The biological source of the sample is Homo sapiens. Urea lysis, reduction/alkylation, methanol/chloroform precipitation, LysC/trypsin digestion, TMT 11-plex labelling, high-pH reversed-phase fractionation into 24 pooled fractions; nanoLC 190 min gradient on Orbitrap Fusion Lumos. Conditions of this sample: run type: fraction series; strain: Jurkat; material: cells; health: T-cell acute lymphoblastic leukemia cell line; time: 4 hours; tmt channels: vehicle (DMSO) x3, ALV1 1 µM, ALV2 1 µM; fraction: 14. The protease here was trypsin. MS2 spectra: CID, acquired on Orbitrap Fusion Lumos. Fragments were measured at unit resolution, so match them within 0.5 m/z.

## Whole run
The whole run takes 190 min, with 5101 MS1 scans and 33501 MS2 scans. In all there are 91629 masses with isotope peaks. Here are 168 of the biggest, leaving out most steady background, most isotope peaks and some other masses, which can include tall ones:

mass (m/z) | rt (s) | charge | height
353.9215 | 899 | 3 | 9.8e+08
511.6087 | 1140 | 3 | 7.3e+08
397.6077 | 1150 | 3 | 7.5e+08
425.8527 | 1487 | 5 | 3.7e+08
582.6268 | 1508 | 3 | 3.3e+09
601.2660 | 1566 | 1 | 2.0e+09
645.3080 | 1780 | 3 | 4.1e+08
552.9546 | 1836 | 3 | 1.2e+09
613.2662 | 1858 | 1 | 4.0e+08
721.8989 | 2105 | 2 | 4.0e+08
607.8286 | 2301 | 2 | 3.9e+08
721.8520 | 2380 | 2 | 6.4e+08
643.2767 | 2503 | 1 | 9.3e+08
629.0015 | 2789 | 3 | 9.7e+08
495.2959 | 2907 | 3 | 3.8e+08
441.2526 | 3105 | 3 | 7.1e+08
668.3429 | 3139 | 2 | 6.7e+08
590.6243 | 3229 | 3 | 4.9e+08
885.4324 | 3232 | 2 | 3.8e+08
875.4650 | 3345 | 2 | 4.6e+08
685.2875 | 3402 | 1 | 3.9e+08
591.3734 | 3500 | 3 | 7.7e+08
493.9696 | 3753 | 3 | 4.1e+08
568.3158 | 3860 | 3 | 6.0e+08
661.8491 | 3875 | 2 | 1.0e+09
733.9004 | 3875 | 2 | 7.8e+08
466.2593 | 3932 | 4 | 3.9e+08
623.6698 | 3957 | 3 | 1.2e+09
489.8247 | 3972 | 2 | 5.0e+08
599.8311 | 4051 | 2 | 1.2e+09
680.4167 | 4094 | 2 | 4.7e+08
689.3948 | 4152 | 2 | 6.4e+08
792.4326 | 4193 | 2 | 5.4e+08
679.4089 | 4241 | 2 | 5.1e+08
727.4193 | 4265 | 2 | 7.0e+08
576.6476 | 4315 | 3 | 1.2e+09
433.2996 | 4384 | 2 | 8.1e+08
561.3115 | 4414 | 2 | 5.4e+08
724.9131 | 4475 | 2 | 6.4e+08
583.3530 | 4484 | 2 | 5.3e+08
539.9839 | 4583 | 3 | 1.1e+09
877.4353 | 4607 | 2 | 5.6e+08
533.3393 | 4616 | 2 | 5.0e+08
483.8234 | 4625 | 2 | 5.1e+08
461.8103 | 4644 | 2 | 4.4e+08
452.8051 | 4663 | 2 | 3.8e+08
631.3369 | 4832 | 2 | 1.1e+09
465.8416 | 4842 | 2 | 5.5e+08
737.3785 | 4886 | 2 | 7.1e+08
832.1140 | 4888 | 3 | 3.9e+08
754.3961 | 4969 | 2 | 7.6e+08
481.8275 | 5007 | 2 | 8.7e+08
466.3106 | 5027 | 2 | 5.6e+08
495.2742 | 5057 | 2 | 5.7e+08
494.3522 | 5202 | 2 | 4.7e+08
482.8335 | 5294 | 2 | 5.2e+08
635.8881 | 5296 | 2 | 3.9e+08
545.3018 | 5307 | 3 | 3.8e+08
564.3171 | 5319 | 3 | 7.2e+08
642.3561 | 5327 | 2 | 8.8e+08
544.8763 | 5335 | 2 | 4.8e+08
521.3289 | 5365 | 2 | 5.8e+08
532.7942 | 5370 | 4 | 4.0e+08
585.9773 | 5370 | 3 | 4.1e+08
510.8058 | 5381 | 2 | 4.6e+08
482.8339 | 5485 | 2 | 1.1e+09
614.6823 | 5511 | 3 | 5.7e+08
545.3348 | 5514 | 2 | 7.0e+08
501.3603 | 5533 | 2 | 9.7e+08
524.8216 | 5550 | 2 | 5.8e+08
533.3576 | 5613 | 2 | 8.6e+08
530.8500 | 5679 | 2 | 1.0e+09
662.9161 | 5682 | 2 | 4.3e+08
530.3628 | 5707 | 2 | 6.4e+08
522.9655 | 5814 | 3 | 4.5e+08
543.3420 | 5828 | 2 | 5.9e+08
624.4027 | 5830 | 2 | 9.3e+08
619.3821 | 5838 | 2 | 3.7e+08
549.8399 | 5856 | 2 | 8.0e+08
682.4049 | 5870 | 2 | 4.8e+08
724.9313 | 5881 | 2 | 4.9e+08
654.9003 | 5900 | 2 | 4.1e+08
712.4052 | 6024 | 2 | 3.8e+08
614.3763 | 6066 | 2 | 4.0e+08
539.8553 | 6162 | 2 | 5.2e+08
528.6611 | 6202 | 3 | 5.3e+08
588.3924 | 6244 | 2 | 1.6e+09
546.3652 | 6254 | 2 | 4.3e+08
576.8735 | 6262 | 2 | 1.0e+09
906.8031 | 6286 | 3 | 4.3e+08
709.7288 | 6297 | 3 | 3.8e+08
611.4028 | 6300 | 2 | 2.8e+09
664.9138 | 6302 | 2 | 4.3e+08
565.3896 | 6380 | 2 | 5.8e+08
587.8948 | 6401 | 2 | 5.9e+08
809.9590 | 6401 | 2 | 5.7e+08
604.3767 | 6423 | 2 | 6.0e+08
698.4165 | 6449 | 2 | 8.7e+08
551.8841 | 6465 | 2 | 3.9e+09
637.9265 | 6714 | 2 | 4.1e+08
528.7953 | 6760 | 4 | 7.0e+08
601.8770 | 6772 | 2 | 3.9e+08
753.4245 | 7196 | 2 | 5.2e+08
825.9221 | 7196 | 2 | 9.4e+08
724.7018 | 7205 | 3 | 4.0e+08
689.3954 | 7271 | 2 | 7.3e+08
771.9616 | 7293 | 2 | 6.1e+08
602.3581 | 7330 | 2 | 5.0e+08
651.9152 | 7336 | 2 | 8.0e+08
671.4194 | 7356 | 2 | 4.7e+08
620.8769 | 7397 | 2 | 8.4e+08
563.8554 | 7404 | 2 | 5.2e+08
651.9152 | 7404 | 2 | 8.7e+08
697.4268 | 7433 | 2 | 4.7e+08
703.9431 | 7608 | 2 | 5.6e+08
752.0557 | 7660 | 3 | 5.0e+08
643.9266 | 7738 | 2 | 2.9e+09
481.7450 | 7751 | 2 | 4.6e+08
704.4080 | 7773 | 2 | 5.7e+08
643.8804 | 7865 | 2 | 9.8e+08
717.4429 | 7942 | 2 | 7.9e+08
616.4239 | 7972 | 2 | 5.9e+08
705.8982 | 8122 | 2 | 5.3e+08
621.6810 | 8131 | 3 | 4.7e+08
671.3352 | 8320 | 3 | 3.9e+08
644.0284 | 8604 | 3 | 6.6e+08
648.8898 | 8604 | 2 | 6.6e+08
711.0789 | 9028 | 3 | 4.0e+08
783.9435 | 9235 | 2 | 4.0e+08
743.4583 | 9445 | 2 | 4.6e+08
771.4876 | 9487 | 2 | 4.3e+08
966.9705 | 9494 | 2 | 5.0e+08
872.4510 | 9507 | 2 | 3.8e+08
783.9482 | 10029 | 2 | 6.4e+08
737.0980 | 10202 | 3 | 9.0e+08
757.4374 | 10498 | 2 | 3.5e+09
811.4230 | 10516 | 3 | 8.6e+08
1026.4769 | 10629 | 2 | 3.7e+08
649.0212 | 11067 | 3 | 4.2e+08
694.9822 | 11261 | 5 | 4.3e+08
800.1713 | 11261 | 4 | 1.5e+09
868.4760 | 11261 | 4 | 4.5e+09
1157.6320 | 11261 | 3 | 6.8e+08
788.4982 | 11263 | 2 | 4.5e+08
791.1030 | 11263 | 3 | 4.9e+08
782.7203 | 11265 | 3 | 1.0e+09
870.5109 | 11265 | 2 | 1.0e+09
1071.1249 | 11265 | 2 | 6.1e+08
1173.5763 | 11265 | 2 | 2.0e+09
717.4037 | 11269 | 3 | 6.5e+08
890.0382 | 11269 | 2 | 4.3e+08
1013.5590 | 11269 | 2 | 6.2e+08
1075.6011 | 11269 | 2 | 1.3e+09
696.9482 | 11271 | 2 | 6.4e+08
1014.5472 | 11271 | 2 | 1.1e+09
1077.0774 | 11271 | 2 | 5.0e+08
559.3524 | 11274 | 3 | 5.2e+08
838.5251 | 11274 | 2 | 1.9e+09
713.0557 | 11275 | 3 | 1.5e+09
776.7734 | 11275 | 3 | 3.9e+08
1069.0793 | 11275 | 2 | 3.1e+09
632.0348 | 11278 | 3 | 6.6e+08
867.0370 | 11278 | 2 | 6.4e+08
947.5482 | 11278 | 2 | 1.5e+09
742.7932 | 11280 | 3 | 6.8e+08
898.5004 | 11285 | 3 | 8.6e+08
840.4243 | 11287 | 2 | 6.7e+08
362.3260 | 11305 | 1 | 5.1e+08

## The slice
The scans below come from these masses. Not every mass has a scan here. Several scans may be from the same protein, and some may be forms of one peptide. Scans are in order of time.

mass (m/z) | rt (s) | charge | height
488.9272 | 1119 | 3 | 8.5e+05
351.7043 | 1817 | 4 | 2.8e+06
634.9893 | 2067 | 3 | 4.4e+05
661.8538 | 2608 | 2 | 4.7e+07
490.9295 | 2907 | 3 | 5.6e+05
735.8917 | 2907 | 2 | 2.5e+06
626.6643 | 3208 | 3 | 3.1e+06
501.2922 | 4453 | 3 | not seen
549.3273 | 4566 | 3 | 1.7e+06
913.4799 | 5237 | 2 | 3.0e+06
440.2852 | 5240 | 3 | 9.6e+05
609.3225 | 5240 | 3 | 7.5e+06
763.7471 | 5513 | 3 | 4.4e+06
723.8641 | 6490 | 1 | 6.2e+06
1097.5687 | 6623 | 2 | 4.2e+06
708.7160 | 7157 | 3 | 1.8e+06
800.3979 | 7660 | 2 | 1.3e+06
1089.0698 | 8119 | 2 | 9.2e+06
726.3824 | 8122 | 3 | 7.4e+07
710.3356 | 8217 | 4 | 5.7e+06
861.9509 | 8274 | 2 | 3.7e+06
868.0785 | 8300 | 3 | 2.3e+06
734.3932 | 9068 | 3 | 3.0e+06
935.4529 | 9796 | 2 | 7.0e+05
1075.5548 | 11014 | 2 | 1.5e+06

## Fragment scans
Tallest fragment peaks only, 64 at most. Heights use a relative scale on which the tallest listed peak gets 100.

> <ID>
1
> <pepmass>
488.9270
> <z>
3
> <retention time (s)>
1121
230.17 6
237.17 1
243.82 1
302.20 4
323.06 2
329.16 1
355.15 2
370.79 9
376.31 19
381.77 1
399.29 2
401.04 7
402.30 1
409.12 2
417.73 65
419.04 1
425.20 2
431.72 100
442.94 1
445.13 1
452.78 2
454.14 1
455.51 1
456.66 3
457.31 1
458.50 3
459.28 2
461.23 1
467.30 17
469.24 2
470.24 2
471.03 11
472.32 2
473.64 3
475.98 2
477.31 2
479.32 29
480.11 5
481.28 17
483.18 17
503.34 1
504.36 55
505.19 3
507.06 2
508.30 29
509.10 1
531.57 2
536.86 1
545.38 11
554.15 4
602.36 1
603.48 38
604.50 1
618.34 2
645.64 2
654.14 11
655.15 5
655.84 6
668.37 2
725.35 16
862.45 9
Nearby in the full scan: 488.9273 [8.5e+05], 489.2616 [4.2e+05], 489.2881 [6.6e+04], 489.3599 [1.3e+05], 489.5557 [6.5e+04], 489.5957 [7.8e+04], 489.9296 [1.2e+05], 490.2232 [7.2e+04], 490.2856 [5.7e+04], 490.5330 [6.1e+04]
Suggested sequence: (tmt)-YDC(cam)GHVQK(tmt)
ID confidence: 99%
Also possible: n/a
Fragment assignments: {"b5++": 431.72, "y2+": 504.36, "y3+": 603.48, "b2+": 508.30, "y6++": 479.32, "y1+": 376.31, "precursor-H2O+++": 483.18, "b6++": 481.28, "b4+": 725.35, "b7++": 545.38, "b5+": 862.45, "y4++": 370.79, "y3++": 302.20, "y2+ iso1": 505.19, "y3+ iso1": 604.50}

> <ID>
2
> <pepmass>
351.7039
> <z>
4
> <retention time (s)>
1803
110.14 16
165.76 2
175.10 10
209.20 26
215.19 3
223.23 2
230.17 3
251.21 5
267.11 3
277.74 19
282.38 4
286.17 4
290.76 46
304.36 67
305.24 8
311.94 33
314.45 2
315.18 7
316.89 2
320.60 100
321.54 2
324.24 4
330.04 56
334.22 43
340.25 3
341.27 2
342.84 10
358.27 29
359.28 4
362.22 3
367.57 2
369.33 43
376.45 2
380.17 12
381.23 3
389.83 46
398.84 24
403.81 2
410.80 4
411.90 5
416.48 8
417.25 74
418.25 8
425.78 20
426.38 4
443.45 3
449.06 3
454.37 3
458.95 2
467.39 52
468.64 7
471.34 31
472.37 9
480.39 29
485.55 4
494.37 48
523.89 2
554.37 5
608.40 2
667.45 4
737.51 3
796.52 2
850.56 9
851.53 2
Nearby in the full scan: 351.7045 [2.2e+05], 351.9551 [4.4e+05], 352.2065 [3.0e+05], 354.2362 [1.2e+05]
Suggested sequence: (tmt)-QLHELHLER
ID confidence: 99%
Also possible: n/a
Fragment assignments: {"y3+": 417.25, "y2+": 304.36, "b6+++": 330.04, "y7++": 467.39, "b6++": 494.37, "y5++": 334.22, "b4++": 369.33, "y7+++": 311.94, "b2+": 471.34, "b1+": 358.27, "y3++": 209.20, "y6++": 398.84, "b5++": 425.78, "y4++": 277.74, "imm. H": 110.14, "y1+": 175.10, "b5+": 850.56, "b2+ iso1": 472.37, "y3+ iso1": 418.25, "y4+": 554.37, "y5+": 667.45, "y2-H2O+": 286.17, "b1+ iso1": 359.28, "b4+": 737.51, "b2-NH3+": 454.37, "y8++": 523.89, "b3+": 608.40, "b5+ iso1": 851.53, "y6+": 796.52}

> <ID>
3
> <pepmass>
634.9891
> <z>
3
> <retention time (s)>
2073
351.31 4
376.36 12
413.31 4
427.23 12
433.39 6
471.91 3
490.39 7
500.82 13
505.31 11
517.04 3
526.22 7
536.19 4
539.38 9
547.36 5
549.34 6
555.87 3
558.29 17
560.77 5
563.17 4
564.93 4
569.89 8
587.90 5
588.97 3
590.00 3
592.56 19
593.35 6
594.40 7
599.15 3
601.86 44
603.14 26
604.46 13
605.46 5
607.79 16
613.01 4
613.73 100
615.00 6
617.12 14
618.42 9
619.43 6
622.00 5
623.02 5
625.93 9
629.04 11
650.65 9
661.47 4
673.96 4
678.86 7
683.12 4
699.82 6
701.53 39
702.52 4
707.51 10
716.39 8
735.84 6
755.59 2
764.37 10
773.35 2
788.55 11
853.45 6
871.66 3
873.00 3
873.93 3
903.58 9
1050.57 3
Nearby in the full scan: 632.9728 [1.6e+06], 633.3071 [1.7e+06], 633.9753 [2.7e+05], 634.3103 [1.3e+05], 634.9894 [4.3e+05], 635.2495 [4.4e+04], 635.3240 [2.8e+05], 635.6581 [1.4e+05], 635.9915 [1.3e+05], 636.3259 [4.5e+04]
Suggested sequence: (tmt)-DEELHM(ox)DSPVEK(tmt)
ID confidence: 99%
Also possible: n/a
Fragment assignments: {"b8++": 601.86, "y4+": 701.53, "b7++": 558.29, "b6++": 500.82, "y3+": 604.46, "b5++": 427.23, "y1+": 376.36, "y5+": 788.55, "y2+": 505.31, "precursor-H2O+++": 629.04, "b11++": 764.37, "y6+": 903.58, "b9++": 650.65, "b4+": 716.39, "y8++": 594.40, "b5+": 853.45, "y3+ iso1": 605.46, "y4+ iso1": 702.52, "y7+": 1050.57}

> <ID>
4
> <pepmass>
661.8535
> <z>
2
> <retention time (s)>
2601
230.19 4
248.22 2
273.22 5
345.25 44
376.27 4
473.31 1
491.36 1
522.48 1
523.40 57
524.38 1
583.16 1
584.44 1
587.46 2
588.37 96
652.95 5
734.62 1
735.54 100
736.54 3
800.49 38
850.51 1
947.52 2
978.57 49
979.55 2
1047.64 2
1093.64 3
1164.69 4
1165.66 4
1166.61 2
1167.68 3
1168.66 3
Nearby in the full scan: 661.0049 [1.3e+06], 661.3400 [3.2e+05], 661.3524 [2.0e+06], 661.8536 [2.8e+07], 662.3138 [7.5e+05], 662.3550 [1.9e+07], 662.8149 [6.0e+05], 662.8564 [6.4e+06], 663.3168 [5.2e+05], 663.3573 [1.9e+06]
Suggested sequence: (tmt)-N(deam)GADPDFK(tmt)
ID confidence: 99%
Also possible: n/a
Fragment assignments: {"y4+": 735.54, "b4+": 588.37, "y2+": 523.40, "y7+": 978.57, "b1+": 345.25, "b6+": 800.49, "precursor-H2O++": 652.95, "y1+": 376.27, "y4+ iso1": 736.54, "y7+ iso1": 979.55, "b7+": 947.52, "b3+": 473.31, "y2+ iso1": 524.38}

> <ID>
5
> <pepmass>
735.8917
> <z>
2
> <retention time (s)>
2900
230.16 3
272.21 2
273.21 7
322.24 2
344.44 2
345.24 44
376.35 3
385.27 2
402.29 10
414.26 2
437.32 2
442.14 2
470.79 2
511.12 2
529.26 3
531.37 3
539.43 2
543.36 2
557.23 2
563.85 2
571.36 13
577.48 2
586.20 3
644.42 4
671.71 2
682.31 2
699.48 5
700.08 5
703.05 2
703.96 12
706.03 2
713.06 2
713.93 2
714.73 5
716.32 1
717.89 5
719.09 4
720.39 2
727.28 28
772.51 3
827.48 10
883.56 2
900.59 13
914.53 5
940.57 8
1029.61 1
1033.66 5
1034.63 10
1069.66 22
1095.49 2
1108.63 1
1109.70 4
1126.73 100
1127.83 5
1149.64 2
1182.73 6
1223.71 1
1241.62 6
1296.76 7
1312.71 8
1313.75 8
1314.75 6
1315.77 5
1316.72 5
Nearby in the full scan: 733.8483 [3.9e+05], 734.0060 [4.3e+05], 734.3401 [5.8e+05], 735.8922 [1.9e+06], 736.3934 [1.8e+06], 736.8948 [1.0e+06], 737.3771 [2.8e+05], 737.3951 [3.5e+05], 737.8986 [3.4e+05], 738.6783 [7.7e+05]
Suggested sequence: (tmt)-DPEQQLELNR
ID confidence: 99%
Also possible: n/a
Fragment assignments: {"y9+": 1126.73, "b1+": 345.24, "precursor-H2O++": 727.28, "b7+": 1069.66, "b3+": 571.36, "y7+": 900.59, "b5+": 827.48, "y3+": 402.29, "b6+": 940.57, "b9+": 1296.76, "b8+": 1182.73, "b4+": 699.48, "y9+ iso1": 1127.83, "y9-NH3+": 1109.70, "y5+": 644.42, "y6+": 772.51, "y4+": 531.37, "y2-NH3+": 272.21, "y9++": 563.85, "a3+": 543.36, "y3-NH3+": 385.27, "a2+": 414.26, "y7-NH3+": 883.56, "y9-H2O+": 1108.63}

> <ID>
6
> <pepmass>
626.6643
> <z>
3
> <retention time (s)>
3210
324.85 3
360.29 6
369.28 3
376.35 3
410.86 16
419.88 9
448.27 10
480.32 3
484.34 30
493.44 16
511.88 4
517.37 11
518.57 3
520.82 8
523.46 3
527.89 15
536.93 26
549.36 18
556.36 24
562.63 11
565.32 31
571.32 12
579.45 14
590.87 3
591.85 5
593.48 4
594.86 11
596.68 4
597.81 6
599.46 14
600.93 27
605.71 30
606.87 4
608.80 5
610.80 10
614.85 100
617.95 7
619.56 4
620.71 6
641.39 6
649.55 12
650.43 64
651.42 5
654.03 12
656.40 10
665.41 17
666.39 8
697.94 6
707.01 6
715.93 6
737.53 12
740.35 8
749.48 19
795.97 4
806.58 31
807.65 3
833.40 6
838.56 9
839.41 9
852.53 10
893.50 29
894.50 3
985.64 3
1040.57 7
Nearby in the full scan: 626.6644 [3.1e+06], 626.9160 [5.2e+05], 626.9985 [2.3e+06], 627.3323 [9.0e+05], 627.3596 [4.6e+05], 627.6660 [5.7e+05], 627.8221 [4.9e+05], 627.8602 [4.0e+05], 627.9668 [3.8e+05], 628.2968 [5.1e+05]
Suggested sequence: (tmt)-HLVSATM(ox)SGVTTC(cam)LR
ID confidence: 99%
Also possible: n/a
Fragment assignments: {"b10++": 614.85, "y5+": 650.43, "b9++": 565.32, "y7+": 806.58, "b7-H2O++": 484.34, "y8+": 893.50, "b8++": 536.93, "b9-H2O++": 556.36, "y6+": 749.48, "y4+": 549.36, "b11++": 665.41, "b7++": 493.44, "b8-H2O++": 527.89, "b3+": 579.45, "b5+": 737.53, "y10++": 571.32, "b14++": 852.53, "y3+": 448.27, "b11-H2O++": 656.40, "b6+": 838.56, "b6++": 419.88, "y9++": 520.82, "y9+": 1040.57, "b12++": 715.93, "y5+ iso1": 651.42, "b13++": 795.97, "y8+ iso1": 894.50, "b5++": 369.28, "b2+": 480.32, "y7+ iso1": 807.65, "b7+": 985.64}

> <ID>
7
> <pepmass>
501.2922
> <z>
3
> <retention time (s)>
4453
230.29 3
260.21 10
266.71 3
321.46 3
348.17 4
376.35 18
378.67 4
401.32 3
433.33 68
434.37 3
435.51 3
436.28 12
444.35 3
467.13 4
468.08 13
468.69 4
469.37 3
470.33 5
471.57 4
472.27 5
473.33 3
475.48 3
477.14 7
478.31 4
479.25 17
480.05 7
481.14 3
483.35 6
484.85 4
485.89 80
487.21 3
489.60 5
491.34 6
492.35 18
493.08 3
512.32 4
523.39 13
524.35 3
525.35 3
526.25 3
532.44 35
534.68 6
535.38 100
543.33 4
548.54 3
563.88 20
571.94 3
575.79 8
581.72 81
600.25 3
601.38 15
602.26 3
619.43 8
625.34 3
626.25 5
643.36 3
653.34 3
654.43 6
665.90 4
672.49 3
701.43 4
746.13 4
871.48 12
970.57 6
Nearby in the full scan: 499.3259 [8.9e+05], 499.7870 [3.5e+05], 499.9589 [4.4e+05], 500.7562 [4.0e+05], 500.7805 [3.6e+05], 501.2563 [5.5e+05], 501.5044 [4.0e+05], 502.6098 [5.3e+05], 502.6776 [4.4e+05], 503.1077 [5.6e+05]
Suggested sequence: (tmt)-DPSNLDVVGK(tmt)
ID confidence: 99%
Also possible: n/a
Fragment assignments: {"b8++": 535.38, "b7++": 485.89, "y2+": 433.33, "y3+": 532.44, "b9++": 563.88, "y1+": 376.35, "b6++": 436.28, "b6+": 871.48, "b7+": 970.57, "y2+ iso1": 434.37, "b4+": 643.36, "b4-H2O+": 625.34}

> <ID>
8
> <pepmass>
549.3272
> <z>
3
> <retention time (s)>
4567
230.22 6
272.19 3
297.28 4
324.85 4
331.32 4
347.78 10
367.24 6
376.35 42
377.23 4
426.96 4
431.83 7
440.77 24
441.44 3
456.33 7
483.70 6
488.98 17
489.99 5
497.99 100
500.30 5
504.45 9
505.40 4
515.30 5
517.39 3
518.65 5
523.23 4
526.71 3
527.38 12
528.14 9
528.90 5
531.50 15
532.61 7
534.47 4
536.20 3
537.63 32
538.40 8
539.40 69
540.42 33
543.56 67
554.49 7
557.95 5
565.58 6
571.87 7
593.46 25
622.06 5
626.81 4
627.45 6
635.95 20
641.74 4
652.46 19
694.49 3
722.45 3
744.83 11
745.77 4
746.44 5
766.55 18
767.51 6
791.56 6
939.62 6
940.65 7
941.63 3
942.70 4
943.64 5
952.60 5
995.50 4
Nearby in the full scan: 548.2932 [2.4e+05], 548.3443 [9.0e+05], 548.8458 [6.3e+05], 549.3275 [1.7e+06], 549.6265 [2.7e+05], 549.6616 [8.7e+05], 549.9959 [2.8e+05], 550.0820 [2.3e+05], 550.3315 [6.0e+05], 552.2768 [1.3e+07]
Suggested sequence: (tmt)-ILHTGENLYK(tmt)
ID confidence: 50%
Also possible: (tmt)-IIHTGENLYK(tmt) (50%)
Fragment assignments for the leading candidate: {"b7++": 497.99, "y2+": 539.40, "precursor-H2O+++": 543.56, "y1+": 376.35, "y2+ iso1": 540.42, "b3+": 593.46, "b6++": 440.77, "b9++": 635.95, "y3+": 652.46, "y4+": 766.55, "b7-H2O++": 488.98, "y7++": 527.38, "b4++": 347.78, "b2+": 456.33, "b8++": 554.49, "y4+ iso1": 767.51, "y6+": 952.60, "y1+ iso1": 377.23, "b4+": 694.49}

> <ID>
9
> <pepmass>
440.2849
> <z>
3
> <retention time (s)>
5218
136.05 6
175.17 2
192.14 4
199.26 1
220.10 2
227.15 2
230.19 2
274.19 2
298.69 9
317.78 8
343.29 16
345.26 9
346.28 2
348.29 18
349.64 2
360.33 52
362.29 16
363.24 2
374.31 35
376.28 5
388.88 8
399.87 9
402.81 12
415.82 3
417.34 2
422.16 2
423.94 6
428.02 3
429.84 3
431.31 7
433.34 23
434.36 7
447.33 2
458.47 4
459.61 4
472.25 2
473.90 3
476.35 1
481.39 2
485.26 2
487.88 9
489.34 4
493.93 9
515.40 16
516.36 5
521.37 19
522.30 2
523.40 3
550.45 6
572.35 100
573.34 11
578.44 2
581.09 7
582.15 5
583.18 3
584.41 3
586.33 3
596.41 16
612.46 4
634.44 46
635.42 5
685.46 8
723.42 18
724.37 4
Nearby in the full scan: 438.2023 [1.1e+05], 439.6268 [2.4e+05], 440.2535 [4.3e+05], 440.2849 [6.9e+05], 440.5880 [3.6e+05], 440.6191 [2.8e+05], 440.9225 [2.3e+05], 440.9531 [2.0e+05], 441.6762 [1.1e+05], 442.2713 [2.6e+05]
Suggested sequence: YK(tmt)LLGGLAVR
ID confidence: 99%
Also possible: n/a
Fragment assignments: {"y6+": 572.35, "b3+": 634.44, "b4++": 374.31, "b2+": 521.37, "y5+": 515.40, "y7++": 343.29, "b5++": 402.81, "y6+ iso1": 573.34, "b7++": 487.88, "y8++": 399.87, "y3+": 345.26, "b3++": 317.78, "y7+": 685.46, "b6++": 431.31, "b3+ iso1": 635.42, "y5+ iso1": 516.36, "y4+": 458.47, "b8++": 523.40, "y9++": 578.44, "b2+ iso1": 522.30, "y1+": 175.17}

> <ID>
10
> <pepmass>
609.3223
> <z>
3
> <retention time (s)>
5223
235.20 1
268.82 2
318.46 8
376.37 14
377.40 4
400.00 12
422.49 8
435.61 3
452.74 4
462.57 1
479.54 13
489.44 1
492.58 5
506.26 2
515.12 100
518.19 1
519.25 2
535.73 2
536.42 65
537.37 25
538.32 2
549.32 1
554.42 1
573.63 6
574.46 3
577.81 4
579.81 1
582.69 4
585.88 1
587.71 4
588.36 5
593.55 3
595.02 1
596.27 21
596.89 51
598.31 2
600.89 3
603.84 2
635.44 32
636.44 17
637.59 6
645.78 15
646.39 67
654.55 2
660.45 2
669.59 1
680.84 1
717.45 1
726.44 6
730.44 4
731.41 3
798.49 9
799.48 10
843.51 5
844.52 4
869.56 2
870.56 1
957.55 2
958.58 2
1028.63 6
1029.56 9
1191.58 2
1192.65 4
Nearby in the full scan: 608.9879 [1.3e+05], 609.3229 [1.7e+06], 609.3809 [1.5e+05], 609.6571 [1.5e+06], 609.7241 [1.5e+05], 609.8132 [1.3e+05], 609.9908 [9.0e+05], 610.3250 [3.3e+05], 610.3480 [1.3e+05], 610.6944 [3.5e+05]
Suggested sequence: (tmt)-EANDALNAYVC(cam)K(tmt)
ID confidence: 99%
Also possible: n/a
Fragment assignments: {"b8++": 515.12, "y2+": 536.42, "y3+": 635.44, "y2+ iso1": 537.37, "b9++": 596.27, "y3+ iso1": 636.44, "b10++": 645.78, "y1+": 376.37, "b7++": 479.54, "y4++": 400.00, "y4+": 798.49, "y3++": 318.46, "b6++": 422.49, "b8+": 1028.63, "y6++": 492.58, "b6+": 843.51, "b5+": 730.44, "y1+ iso1": 377.40, "y2++": 268.82, "b9+": 1191.58, "b7+": 957.55}

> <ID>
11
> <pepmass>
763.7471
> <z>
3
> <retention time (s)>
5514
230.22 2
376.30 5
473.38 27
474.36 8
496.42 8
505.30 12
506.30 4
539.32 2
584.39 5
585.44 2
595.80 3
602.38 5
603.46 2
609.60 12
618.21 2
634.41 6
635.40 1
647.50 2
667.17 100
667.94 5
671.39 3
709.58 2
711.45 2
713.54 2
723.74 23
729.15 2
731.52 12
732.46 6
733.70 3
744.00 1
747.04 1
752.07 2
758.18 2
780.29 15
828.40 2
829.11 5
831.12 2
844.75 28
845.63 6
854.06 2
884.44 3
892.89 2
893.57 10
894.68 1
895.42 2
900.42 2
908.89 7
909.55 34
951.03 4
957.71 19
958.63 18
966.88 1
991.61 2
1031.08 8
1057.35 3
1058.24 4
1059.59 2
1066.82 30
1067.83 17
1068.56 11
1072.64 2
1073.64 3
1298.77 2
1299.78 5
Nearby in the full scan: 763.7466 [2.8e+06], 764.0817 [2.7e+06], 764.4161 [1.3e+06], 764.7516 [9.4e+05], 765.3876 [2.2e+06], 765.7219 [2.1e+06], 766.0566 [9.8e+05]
Suggested sequence: (tmt)-C(cam)DEK(tmt)PEDLLEEPK(tmt)
ID confidence: 99%
Also possible: n/a
Fragment assignments: {"b7++": 667.17, "b10++": 844.75, "y2+": 473.38, "b8++": 723.74, "y6+ or b12++": 957.71, "b9++": 780.29, "y4+": 731.52, "b2+": 505.30, "b6++": 609.60, "b4++": 496.42, "y2+ iso1": 474.36, "b3+": 634.41, "y4+ iso1": 732.46, "y3+": 602.38, "y3-H2O+": 584.39, "y1+": 376.30, "b2+ iso1": 506.30, "y9+": 1298.77, "y7+": 1072.64, "b4+": 991.61, "y3+ iso1": 603.46, "y3-H2O+ iso1": 585.44, "b3+ iso1": 635.40}

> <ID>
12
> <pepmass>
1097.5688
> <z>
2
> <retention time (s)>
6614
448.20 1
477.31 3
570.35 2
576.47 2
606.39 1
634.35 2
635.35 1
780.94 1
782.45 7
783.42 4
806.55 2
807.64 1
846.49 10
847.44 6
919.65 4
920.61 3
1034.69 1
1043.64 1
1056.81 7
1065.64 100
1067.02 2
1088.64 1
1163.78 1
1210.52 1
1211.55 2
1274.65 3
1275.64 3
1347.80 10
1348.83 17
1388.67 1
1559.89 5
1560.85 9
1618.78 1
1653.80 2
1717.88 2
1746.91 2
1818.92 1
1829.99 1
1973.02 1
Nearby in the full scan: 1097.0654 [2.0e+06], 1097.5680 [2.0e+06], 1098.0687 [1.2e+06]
Suggested sequence: (tmt)-AM(ox)WPDGQQ(deam)DITEVTK(tmt)
ID confidence: 80%
Also possible: (tmt)-AM(ox)WPDGQ(deam)QDITEVTK(tmt) (5%)
Fragment assignments for the leading candidate: {"y10+": 1348.83, "b5+": 846.49, "y12+": 1560.85, "b5+ iso1": 847.44, "y6+": 919.65, "b9+": 1275.64, "y9-NH3+": 1274.65, "y2+": 477.31, "b13+": 1717.88, "b3+": 634.35, "y5+": 806.55, "y3+": 576.47, "a3+": 606.39, "b10+": 1388.67, "b14+": 1818.92, "b12+": 1618.78, "y5+ iso1": 807.64}

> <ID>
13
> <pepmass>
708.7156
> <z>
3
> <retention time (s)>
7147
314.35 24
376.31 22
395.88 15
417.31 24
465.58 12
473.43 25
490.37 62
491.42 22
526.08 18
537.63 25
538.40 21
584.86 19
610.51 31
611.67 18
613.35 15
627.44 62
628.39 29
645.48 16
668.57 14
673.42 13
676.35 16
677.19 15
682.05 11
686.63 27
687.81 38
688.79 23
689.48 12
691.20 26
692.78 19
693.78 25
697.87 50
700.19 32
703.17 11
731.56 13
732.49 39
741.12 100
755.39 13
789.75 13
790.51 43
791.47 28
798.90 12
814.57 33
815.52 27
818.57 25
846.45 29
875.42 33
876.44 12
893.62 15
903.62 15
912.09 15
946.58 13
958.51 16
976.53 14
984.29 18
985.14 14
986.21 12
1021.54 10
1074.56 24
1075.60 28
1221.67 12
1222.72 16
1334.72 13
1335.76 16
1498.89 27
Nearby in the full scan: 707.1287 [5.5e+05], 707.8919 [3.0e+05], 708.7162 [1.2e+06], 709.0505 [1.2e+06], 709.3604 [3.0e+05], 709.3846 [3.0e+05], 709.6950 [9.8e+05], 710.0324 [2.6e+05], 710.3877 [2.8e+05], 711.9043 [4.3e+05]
Suggested sequence: (tmt)-AGQSLQMEFLYHNK(tmt)
ID confidence: 99%
Also possible: n/a
Fragment assignments: {"y3+": 627.44, "y2+": 490.37, "y4+": 790.51, "b13++": 875.42, "b6+": 814.57, "y3+ iso1": 628.39, "y4+ iso1": 791.47, "b7++ or y2-NH3+": 473.43, "b8+": 1074.56, "y3++": 314.35, "y2+ iso1": 491.42, "y1+": 376.31, "y6++": 526.08, "y5+": 903.62, "y4++": 395.88, "b10+": 1334.72, "b9+": 1221.67}

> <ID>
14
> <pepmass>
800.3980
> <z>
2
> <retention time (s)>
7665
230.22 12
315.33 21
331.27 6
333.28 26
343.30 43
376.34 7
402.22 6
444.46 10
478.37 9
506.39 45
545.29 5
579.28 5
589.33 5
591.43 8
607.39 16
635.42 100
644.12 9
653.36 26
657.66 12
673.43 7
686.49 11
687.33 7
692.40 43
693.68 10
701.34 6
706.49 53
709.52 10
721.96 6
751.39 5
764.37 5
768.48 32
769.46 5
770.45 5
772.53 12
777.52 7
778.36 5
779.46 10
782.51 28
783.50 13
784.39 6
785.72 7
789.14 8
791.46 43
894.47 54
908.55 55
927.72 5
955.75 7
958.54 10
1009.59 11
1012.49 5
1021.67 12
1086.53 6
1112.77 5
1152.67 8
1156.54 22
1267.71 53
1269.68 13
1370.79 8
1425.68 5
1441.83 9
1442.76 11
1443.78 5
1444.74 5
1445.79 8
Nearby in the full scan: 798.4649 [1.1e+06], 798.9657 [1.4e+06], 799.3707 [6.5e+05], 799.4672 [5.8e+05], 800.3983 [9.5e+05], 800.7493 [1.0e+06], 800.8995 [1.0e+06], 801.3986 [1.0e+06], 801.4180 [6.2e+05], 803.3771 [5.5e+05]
Suggested sequence: (tmt)-TIFDSDLMDSAR
ID confidence: 99%
Also possible: n/a
Fragment assignments: {"y11++": 635.42, "b6+": 908.55, "y8+": 894.47, "b4+": 706.49, "b9+": 1267.71, "precursor-H2O++": 791.46, "y6+": 692.40, "y3+": 333.28, "y10+": 1156.54, "y3-H2O+": 315.33, "y11+": 1269.68, "b7+": 1021.67, "y9+": 1009.59, "b2+": 444.46, "b8+": 1152.67, "b3+": 591.43, "b1+": 331.27, "b11+": 1425.68, "y5+": 579.28}

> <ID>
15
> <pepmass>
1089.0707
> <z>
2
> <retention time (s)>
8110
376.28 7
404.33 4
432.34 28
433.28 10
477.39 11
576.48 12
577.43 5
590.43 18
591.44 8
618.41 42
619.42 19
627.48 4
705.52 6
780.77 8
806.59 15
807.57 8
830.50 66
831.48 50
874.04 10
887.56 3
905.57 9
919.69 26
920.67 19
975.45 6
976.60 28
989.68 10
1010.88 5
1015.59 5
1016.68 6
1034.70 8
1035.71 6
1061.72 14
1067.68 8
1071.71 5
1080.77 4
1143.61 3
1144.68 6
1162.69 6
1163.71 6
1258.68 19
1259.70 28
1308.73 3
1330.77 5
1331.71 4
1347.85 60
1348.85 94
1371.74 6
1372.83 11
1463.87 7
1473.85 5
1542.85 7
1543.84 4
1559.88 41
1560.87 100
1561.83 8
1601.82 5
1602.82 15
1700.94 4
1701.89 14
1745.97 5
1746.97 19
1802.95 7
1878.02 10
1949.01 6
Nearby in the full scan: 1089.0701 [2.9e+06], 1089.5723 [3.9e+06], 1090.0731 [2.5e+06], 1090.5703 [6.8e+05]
Suggested sequence: (tmt)-AMWPDGQQDITEVTK(tmt)
ID confidence: 99%
Also possible: n/a
Fragment assignments: {"b5+": 830.50, "y10+": 1347.85, "b3+": 618.41, "y12+": 1559.88, "b2+": 432.34, "y6+": 919.69, "b3+ iso1": 619.42, "y6+ iso1": 920.67, "b9+": 1258.68, "a3+": 590.43, "y5+": 806.59, "y3+": 576.48, "y2+": 477.39, "b2+ iso1": 433.28, "y12++": 780.77, "y5+ iso1": 807.57, "y7+": 1034.70, "y1+": 376.28, "y12-NH3+": 1542.85, "b10+": 1371.74, "y7+ iso1": 1035.71, "y8+": 1162.69, "y7-H2O+": 1016.68, "y4+": 705.52, "y8-H2O+": 1144.68, "y13+": 1745.97, "b7+": 1015.59, "y10-NH3+": 1330.77, "b12+": 1601.82, "y3+ iso1": 577.43, "a2+": 404.33, "b13+": 1700.94, "y10-NH3+ iso1": 1331.71, "y12-NH3+ iso1": 1543.84, "b8+": 1143.61, "b6+": 887.56}

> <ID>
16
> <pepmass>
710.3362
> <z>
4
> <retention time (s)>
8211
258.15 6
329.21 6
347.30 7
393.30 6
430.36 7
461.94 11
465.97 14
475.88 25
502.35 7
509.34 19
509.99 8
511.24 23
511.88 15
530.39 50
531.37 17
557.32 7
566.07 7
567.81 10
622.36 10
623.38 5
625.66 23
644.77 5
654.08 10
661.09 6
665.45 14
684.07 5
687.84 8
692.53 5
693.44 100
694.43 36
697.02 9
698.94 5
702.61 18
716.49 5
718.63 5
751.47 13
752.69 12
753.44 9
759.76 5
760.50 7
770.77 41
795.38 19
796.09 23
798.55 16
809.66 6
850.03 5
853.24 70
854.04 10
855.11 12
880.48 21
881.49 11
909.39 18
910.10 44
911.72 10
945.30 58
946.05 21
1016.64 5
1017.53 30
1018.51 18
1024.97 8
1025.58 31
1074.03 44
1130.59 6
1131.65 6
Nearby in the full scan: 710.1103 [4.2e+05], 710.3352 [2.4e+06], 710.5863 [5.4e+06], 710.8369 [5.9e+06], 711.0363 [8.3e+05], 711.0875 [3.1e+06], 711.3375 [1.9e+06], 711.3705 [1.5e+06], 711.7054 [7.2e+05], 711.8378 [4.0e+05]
Suggested sequence: (tmt)-YHYPC(cam)AIDADC(cam)LLHEENFSVR
ID confidence: 99%
Also possible: n/a
Fragment assignments: {"b3+": 693.44, "y14++": 853.24, "y16++": 945.30, "b2+": 530.39, "y19+++": 770.77, "b3+ iso1": 694.43, "y8+": 1017.53, "b5++": 475.88, "b8++": 625.66, "b6++": 511.24, "y7+": 880.48, "y8++": 509.34, "y13++": 795.38, "y11++": 702.61, "y8+ iso1": 1018.51, "y15++": 909.39, "b2+ iso1": 531.37, "b11++": 798.55, "a3+": 665.45, "y6+": 751.47, "b12++": 855.11, "y7+ iso1": 881.49, "b14+++": 654.08, "b13++": 911.72, "y5+": 622.36, "b7++": 567.81, "b15+++": 697.02, "y17++": 1024.97, "a2+": 502.35, "b3++": 347.30, "y9++": 566.07, "b1+": 393.30, "b9++": 661.09, "y9+": 1130.59, "b10++": 718.63, "y5+ iso1": 623.38}

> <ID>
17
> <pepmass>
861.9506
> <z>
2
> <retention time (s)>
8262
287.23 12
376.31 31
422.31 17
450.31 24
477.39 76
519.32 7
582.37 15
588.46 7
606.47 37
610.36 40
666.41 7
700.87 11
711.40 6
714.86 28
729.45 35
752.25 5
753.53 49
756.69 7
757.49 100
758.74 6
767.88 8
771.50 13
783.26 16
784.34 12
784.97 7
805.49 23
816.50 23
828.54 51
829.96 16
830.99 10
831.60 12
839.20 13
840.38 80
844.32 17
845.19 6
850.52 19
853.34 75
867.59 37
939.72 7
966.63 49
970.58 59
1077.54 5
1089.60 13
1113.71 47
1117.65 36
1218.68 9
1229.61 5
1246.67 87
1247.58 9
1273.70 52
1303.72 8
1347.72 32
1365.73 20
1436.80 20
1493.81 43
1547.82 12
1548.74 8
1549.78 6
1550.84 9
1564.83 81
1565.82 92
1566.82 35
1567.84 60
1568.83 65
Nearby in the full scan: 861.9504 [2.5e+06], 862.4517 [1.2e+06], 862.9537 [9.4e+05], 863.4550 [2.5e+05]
Suggested sequence: (tmt)-GYC(cam)FVNFETK(tmt)
ID confidence: 99%
Also possible: n/a
Fragment assignments: {"b4+": 757.49, "b8+": 1246.67, "y2+": 477.39, "precursor-H2O++": 853.34, "b6+": 970.58, "y8+": 1273.70, "y6+": 966.63, "y4+": 753.53, "y7+": 1113.71, "b3+": 610.36, "y3+": 606.47, "y5+": 867.59, "b7+": 1117.65, "a4+": 729.45, "b9+": 1347.72, "y1+": 376.31, "b2+": 450.31, "y9+": 1436.80, "y5-NH3+": 850.52, "a2+": 422.31, "a3+": 582.37, "a7+": 1089.60, "b1+": 287.23, "b8+ iso1": 1247.58, "a8+": 1218.68, "y3-H2O+": 588.46, "b8-NH3+": 1229.61}

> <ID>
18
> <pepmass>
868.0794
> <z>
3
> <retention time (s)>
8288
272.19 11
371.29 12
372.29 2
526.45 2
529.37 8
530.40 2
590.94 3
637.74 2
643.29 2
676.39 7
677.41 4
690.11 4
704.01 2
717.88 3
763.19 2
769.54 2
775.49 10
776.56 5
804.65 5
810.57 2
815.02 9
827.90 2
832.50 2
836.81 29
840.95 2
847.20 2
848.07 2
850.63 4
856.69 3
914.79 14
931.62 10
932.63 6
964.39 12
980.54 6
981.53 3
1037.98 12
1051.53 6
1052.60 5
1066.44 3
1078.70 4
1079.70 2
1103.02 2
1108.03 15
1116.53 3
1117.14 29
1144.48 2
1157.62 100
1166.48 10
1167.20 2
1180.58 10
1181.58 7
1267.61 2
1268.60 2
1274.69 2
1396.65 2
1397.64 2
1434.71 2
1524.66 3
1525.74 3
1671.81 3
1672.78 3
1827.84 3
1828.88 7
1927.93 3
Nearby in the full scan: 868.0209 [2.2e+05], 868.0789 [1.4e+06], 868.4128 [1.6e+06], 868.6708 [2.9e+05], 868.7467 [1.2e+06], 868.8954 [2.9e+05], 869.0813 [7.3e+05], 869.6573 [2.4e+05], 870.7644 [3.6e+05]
Suggested sequence: (tmt)-DEYDDLAESEQFGVVM(ox)GTVPR
ID confidence: 99%
Also possible: n/a
Fragment assignments: {"b12++": 836.81, "b14++": 914.79, "b15++": 964.39, "y3+": 371.29, "y2+": 272.19, "b8+": 1180.58, "y9+": 931.62, "y7+": 775.49, "b19++": 1166.48, "y5+": 529.37, "y6+": 676.39, "b8+ iso1": 1181.58, "y9+ iso1": 932.63, "b7+": 1051.53, "b6+": 980.54, "y10+": 1078.70, "y6+ iso1": 677.41, "b18++": 1116.53, "b12+ iso1": 1672.78, "b12+": 1671.81, "b14+": 1827.84, "b11+ iso1": 1525.74, "b11+": 1524.66, "b6+ iso1": 981.53, "y10+ iso1": 1079.70, "b10+": 1396.65, "y5+ iso1": 530.40, "b10+ iso1": 1397.64, "y3+ iso1": 372.29, "b9+": 1267.61}

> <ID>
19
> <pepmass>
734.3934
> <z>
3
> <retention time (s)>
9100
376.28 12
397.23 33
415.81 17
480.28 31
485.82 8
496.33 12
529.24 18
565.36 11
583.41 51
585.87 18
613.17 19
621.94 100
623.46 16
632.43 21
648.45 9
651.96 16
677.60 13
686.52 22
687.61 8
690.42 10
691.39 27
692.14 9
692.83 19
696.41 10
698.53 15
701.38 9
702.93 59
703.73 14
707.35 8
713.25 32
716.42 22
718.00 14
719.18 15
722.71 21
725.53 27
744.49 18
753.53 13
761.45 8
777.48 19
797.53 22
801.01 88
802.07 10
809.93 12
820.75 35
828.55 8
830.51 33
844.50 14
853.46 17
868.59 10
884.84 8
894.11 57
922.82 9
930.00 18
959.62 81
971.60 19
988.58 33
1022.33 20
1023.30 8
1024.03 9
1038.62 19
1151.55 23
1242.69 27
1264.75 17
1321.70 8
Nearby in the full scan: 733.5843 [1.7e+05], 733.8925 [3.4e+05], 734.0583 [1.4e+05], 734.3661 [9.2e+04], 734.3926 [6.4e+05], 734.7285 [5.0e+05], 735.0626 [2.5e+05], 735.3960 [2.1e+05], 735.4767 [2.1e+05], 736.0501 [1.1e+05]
Suggested sequence: (tmt)-VSDTVVEPYNATLSVHQL
ID confidence: 99%
Also possible: n/a
Fragment assignments: {"y11++": 621.94, "b13-H2O++": 801.01, "b7+": 959.62, "b11++": 702.93, "y5+": 583.41, "b6+": 830.51, "y3+": 397.23, "y11+": 1242.69, "y7+": 797.53, "y12++": 686.52, "b4+": 632.43, "b8-H2O+": 1038.62, "b16++": 971.60, "b12-H2O++": 744.49, "b14++": 853.46, "b14-H2O++": 844.50, "b12++": 753.53, "y12-H2O++": 677.60, "b13++": 809.93, "y4+": 496.33, "y5-H2O+": 565.36, "y6+": 696.41, "y8+": 868.59}

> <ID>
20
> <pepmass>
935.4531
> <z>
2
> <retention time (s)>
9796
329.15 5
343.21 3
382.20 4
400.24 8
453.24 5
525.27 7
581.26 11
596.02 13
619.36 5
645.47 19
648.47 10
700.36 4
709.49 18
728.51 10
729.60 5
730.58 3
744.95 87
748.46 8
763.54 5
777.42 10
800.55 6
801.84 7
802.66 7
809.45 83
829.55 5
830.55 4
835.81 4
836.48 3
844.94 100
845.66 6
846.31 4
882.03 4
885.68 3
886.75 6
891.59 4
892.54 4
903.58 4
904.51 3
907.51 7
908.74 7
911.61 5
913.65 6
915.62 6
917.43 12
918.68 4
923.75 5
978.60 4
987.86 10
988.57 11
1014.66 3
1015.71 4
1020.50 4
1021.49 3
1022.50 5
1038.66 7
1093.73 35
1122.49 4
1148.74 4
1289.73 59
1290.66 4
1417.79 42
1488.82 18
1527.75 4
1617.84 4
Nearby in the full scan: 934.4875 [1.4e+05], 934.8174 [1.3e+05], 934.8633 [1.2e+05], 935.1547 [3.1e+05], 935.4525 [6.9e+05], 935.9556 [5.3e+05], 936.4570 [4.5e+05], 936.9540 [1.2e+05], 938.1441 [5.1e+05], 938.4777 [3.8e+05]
Suggested sequence: (tmt)-LYLEDDDPVQAEAY
ID confidence: 99%
Also possible: n/a
Fragment assignments: {"b9+": 1289.73, "b10+": 1417.79, "b7+": 1093.73, "b11+": 1488.82, "y5+": 581.26, "y7+": 777.42, "b4+": 748.46, "b5-H2O+": 845.66, "b3+": 619.36, "y4+": 453.24, "y13+": 1527.75, "y3+": 382.20, "b6+": 978.60, "y10+": 1122.49, "b12+": 1617.84, "y8+": 892.54, "b9+ iso1": 1290.66, "b1+": 343.21}

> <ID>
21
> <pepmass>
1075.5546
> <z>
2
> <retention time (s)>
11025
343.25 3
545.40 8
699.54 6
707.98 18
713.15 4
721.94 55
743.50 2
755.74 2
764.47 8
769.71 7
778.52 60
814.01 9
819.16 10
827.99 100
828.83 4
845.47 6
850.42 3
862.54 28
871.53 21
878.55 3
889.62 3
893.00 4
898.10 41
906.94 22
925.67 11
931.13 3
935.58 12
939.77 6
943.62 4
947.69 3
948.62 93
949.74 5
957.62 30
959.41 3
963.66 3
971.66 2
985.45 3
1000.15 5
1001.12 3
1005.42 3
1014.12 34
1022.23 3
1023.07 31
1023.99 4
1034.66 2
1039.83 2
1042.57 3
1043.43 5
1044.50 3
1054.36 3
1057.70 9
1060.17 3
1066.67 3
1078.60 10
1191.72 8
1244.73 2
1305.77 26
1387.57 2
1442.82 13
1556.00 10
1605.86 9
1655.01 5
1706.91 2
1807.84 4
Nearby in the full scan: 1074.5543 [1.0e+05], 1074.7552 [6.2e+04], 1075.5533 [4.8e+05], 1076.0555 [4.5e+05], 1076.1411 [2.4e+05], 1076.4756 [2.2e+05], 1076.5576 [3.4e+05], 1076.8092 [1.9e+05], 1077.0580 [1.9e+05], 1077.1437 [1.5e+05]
Suggested sequence: (tmt)-LTTPTYGDLNHLVSATMS
ID confidence: 99%
Also possible: n/a
Fragment assignments: {"b13++": 827.99, "b16-H2O++": 948.62, "b12++": 778.52, "b11++": 721.94, "b15-H2O++": 898.10, "b17-H2O++": 1014.12, "b17++": 1023.07, "b16++": 957.62, "b14-H2O++": 862.54, "b10+": 1305.77, "b15++": 906.94, "b14++": 871.53, "b11+": 1442.82, "a7+": 935.58, "b8+": 1078.60, "b13-H2O++": 819.16, "b12+": 1556.00, "y15+": 1605.86, "b3+": 545.40, "b9+": 1191.72, "y8+": 845.47, "b13+": 1655.01, "y17+": 1807.84, "a6+": 878.55, "b7+": 963.66, "b1+": 343.25, "y9+": 959.41, "precursor-H2O++": 1066.67, "y12+": 1244.73, "b5+": 743.50, "y16+": 1706.91}

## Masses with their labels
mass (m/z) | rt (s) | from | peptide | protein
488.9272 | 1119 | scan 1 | (tmt)-YDC(cam)GHVQK(tmt) | MRPS12
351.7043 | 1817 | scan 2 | (tmt)-QLHELHLER | MYO1G
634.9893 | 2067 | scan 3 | (tmt)-DEELHM(ox)DSPVEK(tmt) | ARAP2
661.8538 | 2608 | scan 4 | (tmt)-N(deam)GADPDFK(tmt) | DIAPH1
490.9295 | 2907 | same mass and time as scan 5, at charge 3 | (tmt)-DPEQQLELNR | PMEPA1
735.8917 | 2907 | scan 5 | (tmt)-DPEQQLELNR | PMEPA1
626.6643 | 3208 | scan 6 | (tmt)-HLVSATM(ox)SGVTTC(cam)LR | TUBB (or a close relative)
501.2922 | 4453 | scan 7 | (tmt)-DPSNLDVVGK(tmt) | FAM120C
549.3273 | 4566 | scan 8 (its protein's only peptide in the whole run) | (tmt)-ILHTGENLYK(tmt) (I or L uncertain) | ZNF107 (rests on one peptide)
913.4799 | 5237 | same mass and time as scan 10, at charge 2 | (tmt)-EANDALNAYVC(cam)K(tmt) | INTS3
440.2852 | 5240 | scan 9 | YK(tmt)LLGGLAVR | RPS3
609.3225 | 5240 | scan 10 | (tmt)-EANDALNAYVC(cam)K(tmt) | INTS3
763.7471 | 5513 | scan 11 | (tmt)-C(cam)DEK(tmt)PEDLLEEPK(tmt) | PRDM2
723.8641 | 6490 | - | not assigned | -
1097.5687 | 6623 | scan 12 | (tmt)-AM(ox)WPDGQQ(deam)DITEVTK(tmt) (uncertain) | MYO1G
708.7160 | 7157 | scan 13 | (tmt)-AGQSLQMEFLYHNK(tmt) | ARAP2
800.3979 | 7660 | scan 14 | (tmt)-TIFDSDLMDSAR | PMEPA1
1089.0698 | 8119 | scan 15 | (tmt)-AMWPDGQQDITEVTK(tmt) | MYO1G
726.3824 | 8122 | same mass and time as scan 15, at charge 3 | (tmt)-AMWPDGQQDITEVTK(tmt) | MYO1G
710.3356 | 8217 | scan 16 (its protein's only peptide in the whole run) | (tmt)-YHYPC(cam)AIDADC(cam)LLHEENFSVR | TCF20 (rests on one peptide)
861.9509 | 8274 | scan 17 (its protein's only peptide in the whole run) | (tmt)-GYC(cam)FVNFETK(tmt) | RBM18 (rests on one peptide)
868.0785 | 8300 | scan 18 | (tmt)-DEYDDLAESEQFGVVM(ox)GTVPR | DIAPH1
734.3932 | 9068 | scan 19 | (tmt)-VSDTVVEPYNATLSVHQL | TUBB (or a close relative)
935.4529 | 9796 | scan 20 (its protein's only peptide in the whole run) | (tmt)-LYLEDDDPVQAEAY | COPS4 (rests on one peptide)
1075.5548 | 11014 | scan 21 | (tmt)-LTTPTYGDLNHLVSATMS | TUBB (or a close relative)

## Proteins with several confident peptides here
- Scans 2, 12 and 15: 2 peptides of Unconventional myosin-Ig (MYO1G, B0I1T2). These scans cover residues 215-223 and 557-571 of its 1018 residues.
- Scans 3 and 13: 2 peptides of Arf-GAP with Rho-GAP domain, ANK repeat and PH domain-containing protein 2 (ARAP2, Q8WZ64). These scans cover residues 774-785 and 857-870 of its 1704 residues.
- Scans 4 and 18: 2 peptides of Protein diaphanous homolog 1 (DIAPH1, O60610). These scans cover residues 446-453 and 912-932 of its 1272 residues.
- Scans 5 and 14: 2 peptides of Protein TMEPAI (PMEPA1, Q969W9). These scans cover residues 171-180 and 190-201 of its 287 residues.
- Scans 6, 19 and 21: 3 peptides of Tubulin beta chain (TUBB, P07437). These scans cover residues 175-192 and 217-241 of its 444 residues. Each could also come from a close relative.